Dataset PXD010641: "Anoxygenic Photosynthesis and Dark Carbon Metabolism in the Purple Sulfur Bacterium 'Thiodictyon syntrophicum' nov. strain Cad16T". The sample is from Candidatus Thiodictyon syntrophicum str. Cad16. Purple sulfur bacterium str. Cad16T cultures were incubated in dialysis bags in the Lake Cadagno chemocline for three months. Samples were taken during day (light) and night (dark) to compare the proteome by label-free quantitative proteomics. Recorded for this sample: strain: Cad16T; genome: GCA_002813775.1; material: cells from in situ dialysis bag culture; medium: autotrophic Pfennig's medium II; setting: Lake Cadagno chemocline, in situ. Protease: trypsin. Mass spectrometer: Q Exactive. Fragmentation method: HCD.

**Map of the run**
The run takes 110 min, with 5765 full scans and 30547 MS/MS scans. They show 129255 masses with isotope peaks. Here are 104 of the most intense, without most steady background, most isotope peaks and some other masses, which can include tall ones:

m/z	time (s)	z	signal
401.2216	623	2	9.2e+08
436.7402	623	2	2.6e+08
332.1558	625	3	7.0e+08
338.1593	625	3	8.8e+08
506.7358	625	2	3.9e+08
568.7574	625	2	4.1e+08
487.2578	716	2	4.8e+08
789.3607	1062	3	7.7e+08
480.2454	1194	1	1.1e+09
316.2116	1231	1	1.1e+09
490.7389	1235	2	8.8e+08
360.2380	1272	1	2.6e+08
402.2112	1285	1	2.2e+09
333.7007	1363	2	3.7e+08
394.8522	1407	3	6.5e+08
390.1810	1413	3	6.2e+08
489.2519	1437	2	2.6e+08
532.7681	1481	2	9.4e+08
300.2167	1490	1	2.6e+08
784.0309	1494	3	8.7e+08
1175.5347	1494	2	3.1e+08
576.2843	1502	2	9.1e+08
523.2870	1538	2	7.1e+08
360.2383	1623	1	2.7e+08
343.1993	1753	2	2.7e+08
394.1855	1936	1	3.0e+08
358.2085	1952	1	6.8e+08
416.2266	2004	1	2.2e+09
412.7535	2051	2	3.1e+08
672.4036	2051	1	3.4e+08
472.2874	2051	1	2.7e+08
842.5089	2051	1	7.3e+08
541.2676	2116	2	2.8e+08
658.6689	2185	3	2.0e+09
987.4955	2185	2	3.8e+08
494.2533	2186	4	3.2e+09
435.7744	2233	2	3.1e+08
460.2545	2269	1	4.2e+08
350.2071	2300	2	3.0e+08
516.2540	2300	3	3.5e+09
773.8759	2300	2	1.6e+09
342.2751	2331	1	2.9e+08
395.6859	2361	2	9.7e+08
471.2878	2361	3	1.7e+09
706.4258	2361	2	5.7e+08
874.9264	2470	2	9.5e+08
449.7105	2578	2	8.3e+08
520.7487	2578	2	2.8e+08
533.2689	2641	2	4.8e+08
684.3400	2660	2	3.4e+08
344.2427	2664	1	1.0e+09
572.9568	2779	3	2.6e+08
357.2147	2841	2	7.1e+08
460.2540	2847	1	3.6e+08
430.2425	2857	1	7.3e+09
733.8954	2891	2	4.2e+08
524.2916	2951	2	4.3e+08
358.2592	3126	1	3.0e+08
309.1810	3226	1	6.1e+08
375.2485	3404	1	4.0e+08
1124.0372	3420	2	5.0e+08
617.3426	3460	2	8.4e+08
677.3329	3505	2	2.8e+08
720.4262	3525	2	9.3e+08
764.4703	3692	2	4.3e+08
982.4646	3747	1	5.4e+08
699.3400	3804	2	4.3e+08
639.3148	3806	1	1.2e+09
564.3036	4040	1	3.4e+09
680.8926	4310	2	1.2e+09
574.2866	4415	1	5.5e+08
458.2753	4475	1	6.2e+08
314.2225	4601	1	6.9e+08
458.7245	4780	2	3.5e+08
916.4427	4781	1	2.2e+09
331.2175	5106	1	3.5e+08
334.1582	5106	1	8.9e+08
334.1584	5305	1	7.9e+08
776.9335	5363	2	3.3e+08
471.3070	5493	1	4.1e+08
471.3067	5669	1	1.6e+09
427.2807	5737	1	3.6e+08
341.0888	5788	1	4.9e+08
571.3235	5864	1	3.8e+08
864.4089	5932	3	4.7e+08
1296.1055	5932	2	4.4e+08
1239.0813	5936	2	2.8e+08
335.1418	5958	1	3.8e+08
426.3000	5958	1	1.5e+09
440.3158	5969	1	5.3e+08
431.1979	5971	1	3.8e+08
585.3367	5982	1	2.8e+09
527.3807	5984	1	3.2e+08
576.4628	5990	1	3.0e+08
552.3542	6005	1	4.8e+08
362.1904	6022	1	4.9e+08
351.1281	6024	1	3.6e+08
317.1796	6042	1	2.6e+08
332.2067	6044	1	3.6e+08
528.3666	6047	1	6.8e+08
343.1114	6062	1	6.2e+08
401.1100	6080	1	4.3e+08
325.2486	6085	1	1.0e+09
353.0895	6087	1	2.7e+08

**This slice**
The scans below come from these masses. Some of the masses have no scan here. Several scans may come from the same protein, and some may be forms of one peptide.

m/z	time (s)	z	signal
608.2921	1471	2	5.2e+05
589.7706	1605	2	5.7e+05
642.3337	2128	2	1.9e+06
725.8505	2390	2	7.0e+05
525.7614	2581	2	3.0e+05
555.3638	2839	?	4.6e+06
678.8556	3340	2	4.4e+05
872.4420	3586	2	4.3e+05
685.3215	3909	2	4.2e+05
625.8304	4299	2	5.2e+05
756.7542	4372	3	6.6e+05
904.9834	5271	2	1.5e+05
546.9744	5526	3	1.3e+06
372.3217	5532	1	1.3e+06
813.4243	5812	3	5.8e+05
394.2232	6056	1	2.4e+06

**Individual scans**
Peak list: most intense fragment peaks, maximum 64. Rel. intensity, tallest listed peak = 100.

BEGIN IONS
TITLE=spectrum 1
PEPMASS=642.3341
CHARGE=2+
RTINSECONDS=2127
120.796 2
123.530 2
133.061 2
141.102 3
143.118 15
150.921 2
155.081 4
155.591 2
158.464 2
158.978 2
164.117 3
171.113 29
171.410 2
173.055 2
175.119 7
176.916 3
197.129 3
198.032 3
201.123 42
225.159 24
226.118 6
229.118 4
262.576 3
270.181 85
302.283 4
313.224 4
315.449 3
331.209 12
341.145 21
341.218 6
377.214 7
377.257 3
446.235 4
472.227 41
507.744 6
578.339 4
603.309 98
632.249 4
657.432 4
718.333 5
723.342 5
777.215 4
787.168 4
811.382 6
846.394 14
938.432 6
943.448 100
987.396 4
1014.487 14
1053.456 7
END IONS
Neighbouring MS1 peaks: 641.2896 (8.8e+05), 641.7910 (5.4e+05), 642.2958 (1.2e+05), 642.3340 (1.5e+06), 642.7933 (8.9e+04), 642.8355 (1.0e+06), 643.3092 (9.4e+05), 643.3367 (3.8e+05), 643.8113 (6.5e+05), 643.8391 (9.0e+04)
Top candidate: GLVAPGADPETTR (99%)
From: Uncharacterized protein (THSYN_03795, A0A2K8U443, Candidatus Thiodictyon)
Interpreted peaks: a2 = 143.118, PG internal = 155.081, b2 = 171.113, y1 = 175.119, APG internal = 226.118, b3 = 270.181, a4 = 313.224, PGAD internal = 341.145, b4 = 341.218, y3 = 377.214, y9^2 = 472.227, y10^2 = 507.744, y5 = 603.309, y6 = 718.333, y8 = 846.394, y9 = 943.448, y10 = 1014.487
Probably mixed in: DLDQSNYDGVR [z=2] - b2 = 229.118, y3 = 331.209, y4 = 446.235, y6 = 723.342, y8 = 938.432, y9 = 1053.456

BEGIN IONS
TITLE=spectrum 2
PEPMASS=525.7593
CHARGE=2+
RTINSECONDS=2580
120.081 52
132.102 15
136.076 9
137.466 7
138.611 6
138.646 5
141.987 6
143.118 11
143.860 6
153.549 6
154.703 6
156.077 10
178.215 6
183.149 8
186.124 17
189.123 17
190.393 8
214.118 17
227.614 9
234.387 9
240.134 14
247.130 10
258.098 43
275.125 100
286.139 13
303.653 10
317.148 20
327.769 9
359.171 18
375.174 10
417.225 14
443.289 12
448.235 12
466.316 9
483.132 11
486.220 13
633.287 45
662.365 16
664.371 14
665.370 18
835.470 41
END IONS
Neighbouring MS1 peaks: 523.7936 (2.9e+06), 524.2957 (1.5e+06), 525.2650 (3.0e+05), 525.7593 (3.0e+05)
Top candidate: unknown

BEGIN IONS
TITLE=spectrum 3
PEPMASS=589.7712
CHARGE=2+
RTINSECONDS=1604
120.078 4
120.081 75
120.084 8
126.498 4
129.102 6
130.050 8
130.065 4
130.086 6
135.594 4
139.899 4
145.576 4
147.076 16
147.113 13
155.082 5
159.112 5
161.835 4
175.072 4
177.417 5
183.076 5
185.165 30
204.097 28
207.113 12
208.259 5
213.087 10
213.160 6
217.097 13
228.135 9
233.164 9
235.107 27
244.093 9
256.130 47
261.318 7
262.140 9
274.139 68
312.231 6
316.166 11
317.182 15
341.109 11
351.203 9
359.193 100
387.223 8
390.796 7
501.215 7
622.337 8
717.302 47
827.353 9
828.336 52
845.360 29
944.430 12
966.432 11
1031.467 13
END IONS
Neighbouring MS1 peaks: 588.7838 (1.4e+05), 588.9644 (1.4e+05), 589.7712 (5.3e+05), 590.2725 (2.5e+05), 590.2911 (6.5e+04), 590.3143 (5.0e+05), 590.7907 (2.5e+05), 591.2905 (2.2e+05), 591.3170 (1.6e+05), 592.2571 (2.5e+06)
Top candidate: FSVQEGGDPDK (99%)
From: Uncharacterized protein (THSYN_00190, A0A2K8U1T6, Candidatus Thiodictyon)
Interpreted peaks: imm. F = 120.081, y1-18 = 129.102, y1-17 = 130.086, y1 = 147.113, a2 = 207.113, DP internal = 213.087, b2-18 = 217.097, VQ internal = 228.135, b2 = 235.107, EGG internal = 244.093, y2 = 262.140, b3-18 = 316.166, y3 = 359.193, y7 = 717.302, y8-18 = 827.353, y8-17 = 828.336, y8 = 845.360, y9 = 944.430, y10 = 1031.467

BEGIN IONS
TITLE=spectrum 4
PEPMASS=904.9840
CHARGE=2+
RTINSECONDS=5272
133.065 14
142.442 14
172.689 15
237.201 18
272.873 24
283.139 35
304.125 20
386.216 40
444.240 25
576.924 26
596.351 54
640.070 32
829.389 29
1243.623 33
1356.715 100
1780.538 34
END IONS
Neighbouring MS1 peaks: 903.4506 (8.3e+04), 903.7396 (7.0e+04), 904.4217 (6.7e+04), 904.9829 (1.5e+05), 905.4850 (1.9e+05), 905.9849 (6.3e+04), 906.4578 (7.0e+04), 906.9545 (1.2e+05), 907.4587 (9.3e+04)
Top candidate: APGAGVLEFELEPLPGGR (60%)
From: Nucleoside-diphosphate sugar epimerase (THSYN_06540, A0A2K8U4X8, Candidatus Thiodictyon), if the peptide is right
Interpreted peaks: PGAG internal = 283.139, y4 = 386.216, y6 = 596.351, y11 = 1243.623, y12 = 1356.715

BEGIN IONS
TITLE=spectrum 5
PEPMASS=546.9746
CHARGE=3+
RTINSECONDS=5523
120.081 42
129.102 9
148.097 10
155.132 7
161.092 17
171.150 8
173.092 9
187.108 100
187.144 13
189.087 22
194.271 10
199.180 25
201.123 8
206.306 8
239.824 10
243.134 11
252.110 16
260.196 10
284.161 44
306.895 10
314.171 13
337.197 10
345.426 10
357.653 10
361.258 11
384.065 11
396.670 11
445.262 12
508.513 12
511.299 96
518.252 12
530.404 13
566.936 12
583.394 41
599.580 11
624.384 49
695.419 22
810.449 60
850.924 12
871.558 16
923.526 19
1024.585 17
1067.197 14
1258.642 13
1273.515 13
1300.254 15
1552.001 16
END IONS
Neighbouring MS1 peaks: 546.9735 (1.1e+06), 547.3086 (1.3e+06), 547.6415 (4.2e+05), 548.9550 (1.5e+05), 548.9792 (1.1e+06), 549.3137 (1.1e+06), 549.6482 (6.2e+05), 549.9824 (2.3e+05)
Top candidate: TSLLEATIDALGGHLK (99%)
From: Hydrogenase maturation factor HypB (THSYN_28715, A0A2K8UG41, Candidatus Thiodictyon)
Interpreted peaks: y1-18 = 129.102, a2 = 161.092, b2 = 189.087, GGH internal = 252.110, y2 = 260.196, b3-18 = 284.161, LEA internal = 314.171, y5 = 511.299, y6 = 624.384, y7 = 695.419, y8 = 810.449, y9 = 923.526, y10 = 1024.585

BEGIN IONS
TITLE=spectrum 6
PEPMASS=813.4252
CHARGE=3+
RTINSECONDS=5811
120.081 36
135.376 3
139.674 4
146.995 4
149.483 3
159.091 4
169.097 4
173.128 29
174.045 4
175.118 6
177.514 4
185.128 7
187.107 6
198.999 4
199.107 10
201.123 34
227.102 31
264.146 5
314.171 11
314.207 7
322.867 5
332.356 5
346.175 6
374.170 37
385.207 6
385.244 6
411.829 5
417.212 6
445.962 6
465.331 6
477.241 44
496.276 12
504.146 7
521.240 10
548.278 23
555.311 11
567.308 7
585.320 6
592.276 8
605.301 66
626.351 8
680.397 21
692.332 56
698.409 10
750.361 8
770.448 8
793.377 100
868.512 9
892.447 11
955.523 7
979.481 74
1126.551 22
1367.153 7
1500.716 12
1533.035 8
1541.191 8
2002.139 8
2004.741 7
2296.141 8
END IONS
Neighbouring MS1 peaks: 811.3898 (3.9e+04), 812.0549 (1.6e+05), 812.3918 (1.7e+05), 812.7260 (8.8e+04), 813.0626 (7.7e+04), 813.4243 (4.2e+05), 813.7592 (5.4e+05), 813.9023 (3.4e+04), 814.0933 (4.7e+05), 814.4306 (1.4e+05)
Top candidate: TVIAELAAVAPEFFSVTSGAGGSTR (95%)
From: Methylenetetrahydrofolate reductase (THSYN_04795, A0A2K8U454, Candidatus Thiodictyon)
Interpreted peaks: imm. F = 120.081, AP internal = 169.097, a2 = 173.128, y1 = 175.118, IA internal = 185.128, SV internal = 187.107, PE-28 internal = 199.107, b2 = 201.123, PE internal = 227.102, IAE internal = 314.171, b3 = 314.207, y3-17 = 346.175, PEF internal = 374.170, AELA internal = 385.207, b4 = 385.244, y5 = 477.241, b5-18 = 496.276, PEFF internal = 521.240, y6 = 548.278, y7 = 605.301, b7-18 = 680.397, y8 = 692.332, b7 = 698.409, y15^2 = 750.361, y9 = 793.377, b9 = 868.512, y10 = 892.447, y11 = 979.481, y12 = 1126.551

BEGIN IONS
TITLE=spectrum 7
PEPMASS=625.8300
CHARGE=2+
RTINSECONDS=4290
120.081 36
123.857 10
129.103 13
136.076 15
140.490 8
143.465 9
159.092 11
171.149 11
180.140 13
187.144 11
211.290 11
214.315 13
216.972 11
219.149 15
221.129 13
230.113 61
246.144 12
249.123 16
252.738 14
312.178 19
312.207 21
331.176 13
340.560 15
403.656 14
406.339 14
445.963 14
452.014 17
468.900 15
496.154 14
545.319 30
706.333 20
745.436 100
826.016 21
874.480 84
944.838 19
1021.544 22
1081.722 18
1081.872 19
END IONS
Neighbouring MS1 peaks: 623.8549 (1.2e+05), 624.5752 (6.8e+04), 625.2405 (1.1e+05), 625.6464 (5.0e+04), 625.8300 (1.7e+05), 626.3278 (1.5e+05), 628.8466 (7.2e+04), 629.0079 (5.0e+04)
Top candidate: AGTFETVAWLR (90%)
From: Methylenetetrahydrofolate reductase (THSYN_04795, A0A2K8U454, Candidatus Thiodictyon)
Interpreted peaks: imm. F = 120.081, imm. W = 159.092, TF-28 internal = 221.129, b3 = 230.113, TF internal = 249.123, y4 = 545.319, b7 = 706.333, y6 = 745.436, y7 = 874.480, y8 = 1021.544

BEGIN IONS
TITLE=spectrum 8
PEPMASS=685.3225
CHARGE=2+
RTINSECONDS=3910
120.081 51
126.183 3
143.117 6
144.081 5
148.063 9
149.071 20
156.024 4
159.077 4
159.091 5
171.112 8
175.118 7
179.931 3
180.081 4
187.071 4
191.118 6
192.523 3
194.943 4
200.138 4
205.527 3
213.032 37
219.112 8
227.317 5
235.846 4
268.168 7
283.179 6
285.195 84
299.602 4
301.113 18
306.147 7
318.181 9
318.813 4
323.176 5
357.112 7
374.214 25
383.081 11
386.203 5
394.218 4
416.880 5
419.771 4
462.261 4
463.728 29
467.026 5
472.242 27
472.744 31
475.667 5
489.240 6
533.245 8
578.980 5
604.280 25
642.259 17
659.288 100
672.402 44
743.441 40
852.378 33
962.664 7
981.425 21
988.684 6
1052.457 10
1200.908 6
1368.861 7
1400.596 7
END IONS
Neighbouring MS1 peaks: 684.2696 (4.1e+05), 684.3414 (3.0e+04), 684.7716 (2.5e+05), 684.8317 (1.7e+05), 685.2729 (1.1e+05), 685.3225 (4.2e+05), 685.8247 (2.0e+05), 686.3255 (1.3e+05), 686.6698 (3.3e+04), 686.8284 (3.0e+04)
Top candidate: GLFAETFDDAGAR (99%)
From: hydrogenase (acceptor) (THSYN_28110, A0A2K8UH30, Candidatus Thiodictyon)
Interpreted peaks: imm. F = 120.081, a2 = 143.117, b2 = 171.112, y1 = 175.118, b3 = 318.181, y4 = 374.214, y5 = 489.240, y8 = 852.378, y9 = 981.425, y10 = 1052.457

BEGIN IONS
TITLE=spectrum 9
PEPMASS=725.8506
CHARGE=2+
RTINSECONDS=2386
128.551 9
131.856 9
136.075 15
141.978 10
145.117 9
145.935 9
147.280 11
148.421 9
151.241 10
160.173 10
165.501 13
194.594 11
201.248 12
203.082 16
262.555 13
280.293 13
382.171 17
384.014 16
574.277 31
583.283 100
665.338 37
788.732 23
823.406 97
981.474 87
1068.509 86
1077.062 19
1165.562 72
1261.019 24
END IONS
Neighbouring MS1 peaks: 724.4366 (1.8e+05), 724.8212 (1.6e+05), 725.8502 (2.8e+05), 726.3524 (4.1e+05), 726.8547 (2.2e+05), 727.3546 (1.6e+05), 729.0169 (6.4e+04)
Top candidate: GDLPSGTGTGSAGAFR (90%)
From: Methylenetetrahydrofolate reductase (THSYN_04795, A0A2K8U454, Candidatus Thiodictyon)
Interpreted peaks: y13-18^2 = 574.277, y13^2 = 583.283, y7 = 665.338, y9 = 823.406, y11 = 981.474, y12 = 1068.509, y13 = 1165.562

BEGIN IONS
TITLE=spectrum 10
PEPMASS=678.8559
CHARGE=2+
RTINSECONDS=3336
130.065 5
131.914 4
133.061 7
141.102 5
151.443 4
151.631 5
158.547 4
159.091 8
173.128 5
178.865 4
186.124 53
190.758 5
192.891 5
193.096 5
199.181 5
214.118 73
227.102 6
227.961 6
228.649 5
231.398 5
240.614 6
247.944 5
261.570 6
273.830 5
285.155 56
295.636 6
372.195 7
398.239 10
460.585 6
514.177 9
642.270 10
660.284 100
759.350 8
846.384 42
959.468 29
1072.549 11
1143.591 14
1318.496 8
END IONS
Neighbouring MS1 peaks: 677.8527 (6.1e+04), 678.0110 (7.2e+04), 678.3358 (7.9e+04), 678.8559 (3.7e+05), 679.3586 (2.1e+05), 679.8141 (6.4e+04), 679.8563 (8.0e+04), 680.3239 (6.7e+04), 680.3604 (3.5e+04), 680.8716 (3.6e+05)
Top candidate: NVALISVPEGDDK (99%)
From: Hydrogenase maturation factor HypB (THSYN_28715, A0A2K8UG41, Candidatus Thiodictyon)
Interpreted peaks: a2 = 186.124, b2 = 214.118, PE internal = 227.102, b3 = 285.155, b4 = 398.239, PEGDD internal = 514.177, y6-18 = 642.270, y6 = 660.284, y7 = 759.350, y8 = 846.384, y9 = 959.468, y10 = 1072.549, y11 = 1143.591

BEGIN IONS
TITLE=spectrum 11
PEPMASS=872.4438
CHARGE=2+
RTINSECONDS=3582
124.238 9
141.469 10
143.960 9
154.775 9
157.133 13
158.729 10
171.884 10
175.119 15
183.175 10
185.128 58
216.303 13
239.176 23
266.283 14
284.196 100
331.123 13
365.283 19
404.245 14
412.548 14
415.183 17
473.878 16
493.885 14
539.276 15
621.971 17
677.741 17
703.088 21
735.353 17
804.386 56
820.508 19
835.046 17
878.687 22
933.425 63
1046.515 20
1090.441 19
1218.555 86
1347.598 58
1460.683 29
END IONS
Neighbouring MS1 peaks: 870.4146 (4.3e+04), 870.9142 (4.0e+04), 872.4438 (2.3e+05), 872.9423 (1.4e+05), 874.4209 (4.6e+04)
Top candidate: IAVIEGDLETENDAVR (99%)
From: Hydrogenase maturation factor HypB (THSYN_28715, A0A2K8UG41, Candidatus Thiodictyon)
Interpreted peaks: a2 = 157.133, y1 = 175.119, b2 = 185.128, b3 = 284.196, IEGD internal = 415.183, y7 = 804.386, y8 = 933.425, y9 = 1046.515, y11 = 1218.555, y12 = 1347.598, y13 = 1460.683

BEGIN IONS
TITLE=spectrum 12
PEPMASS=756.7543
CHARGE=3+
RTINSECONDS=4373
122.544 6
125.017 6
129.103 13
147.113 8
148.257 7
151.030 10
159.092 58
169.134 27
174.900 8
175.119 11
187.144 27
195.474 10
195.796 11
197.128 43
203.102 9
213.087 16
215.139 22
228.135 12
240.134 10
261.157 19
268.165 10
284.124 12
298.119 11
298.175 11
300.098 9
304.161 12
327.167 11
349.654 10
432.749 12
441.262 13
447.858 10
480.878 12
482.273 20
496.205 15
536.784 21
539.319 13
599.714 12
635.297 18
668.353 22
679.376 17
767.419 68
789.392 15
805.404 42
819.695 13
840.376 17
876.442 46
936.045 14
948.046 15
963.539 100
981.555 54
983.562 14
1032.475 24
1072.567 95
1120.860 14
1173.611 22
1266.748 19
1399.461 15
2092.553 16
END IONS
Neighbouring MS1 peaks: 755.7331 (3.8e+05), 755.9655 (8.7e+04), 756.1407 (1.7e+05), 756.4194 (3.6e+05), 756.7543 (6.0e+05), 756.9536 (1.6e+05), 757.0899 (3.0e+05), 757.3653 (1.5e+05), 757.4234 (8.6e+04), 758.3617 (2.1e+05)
Top candidate: IFAHAGAVLTITPVAGLGTTDNK as its M+1 isotope (90%)
From: Uncharacterized protein (THSYN_03795, A0A2K8U443, Candidatus Thiodictyon)
Interpreted peaks: y1-18 = 129.103, y1 = 147.113, PV-28 internal = 169.134, LT-28 internal = 187.144, PV internal = 197.128, TT internal = 203.102, LT internal = 215.139, GAV internal = 228.135, b2 = 261.157, PVA internal = 268.165, TPV internal = 298.175, b10-18^2 = 482.273, y11^2 = 536.784, y6 = 635.297, b7 = 668.353, b8 = 767.419, y8 = 805.404, y9 = 876.442, b10-18 = 963.539, b10 = 981.555, y11 = 1072.567, y12 = 1173.611

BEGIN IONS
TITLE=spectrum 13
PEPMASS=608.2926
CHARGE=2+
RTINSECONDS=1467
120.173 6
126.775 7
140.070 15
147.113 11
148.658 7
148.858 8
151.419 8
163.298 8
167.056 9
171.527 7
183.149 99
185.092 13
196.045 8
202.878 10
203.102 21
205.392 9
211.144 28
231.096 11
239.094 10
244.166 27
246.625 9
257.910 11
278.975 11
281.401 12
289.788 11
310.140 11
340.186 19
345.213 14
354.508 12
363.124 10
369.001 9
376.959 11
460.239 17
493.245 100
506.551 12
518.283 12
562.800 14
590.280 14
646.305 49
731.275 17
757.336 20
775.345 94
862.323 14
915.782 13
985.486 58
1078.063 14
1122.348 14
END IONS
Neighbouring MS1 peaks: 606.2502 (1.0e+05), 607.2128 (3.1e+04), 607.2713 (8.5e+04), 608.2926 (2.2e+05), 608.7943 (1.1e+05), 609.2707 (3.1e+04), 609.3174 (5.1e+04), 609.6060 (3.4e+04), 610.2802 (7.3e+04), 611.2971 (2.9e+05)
Top candidate: ETPIEGEDTPK (99%)
From: ATP-binding protein (THSYN_00940, A0A2K8U262, Candidatus Thiodictyon)
Interpreted peaks: y1 = 147.113, PI-28 internal = 183.149, a2 = 203.102, PI internal = 211.144, b2 = 231.096, y2 = 244.166, b3-18 = 310.140, PIE internal = 340.186, y3 = 345.213, y4 = 460.239, y9^2 = 493.245, y6 = 646.305, y7-18 = 757.336, y7 = 775.345, y9 = 985.486

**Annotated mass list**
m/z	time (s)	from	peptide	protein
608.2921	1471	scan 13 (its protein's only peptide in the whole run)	ETPIEGEDTPK	ATP-binding protein (A0A2K8U262) (rests on one peptide)
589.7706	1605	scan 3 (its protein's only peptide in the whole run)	FSVQEGGDPDK	Uncharacterized protein (A0A2K8U1T6) (rests on one peptide)
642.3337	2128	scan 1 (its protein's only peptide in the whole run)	GLVAPGADPETTR	Uncharacterized protein (A0A2K8U443) (rests on one peptide)
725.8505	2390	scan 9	GDLPSGTGTGSAGAFR	Methylenetetrahydrofolate reductase (A0A2K8U454)
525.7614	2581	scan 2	unknown	-
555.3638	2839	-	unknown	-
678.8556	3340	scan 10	NVALISVPEGDDK	Hydrogenase maturation factor HypB (A0A2K8UG41)
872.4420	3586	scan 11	IAVIEGDLETENDAVR	Hydrogenase maturation factor HypB (A0A2K8UG41)
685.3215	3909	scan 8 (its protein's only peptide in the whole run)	GLFAETFDDAGAR	hydrogenase (acceptor) (A0A2K8UH30) (rests on one peptide)
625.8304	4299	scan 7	AGTFETVAWLR	Methylenetetrahydrofolate reductase (A0A2K8U454)
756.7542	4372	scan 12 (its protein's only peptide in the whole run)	IFAHAGAVLTITPVAGLGTTDNK as its M+1 isotope	Uncharacterized protein (A0A2K8U443) (rests on one peptide)
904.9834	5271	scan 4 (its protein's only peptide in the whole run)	APGAGVLEFELEPLPGGR (uncertain)	Nucleoside-diphosphate sugar epimerase (A0A2K8U4X8), if the peptide is right (rests on one peptide)
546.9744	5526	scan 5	TSLLEATIDALGGHLK	Hydrogenase maturation factor HypB (A0A2K8UG41)
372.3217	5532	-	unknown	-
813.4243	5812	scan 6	TVIAELAAVAPEFFSVTSGAGGSTR	Methylenetetrahydrofolate reductase (A0A2K8U454)
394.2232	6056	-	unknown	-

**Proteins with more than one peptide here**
- Scans 1 and 12: 2 peptides of Uncharacterized protein (THSYN_03795, A0A2K8U443, Candidatus Thiodictyon). These scans cover residues 12-24 and 64-86 of its 176 residues.
- Scans 5, 10 and 11: 3 peptides of Hydrogenase maturation factor HypB (THSYN_28715, A0A2K8UG41, Candidatus Thiodictyon). These scans cover residues 73-104 and 164-176 of its 314 residues.
- Scans 6, 7 and 9: 3 peptides of Methylenetetrahydrofolate reductase (THSYN_04795, A0A2K8U454, Candidatus Thiodictyon). These scans cover residues 29-64 and 104-119 of its 285 residues.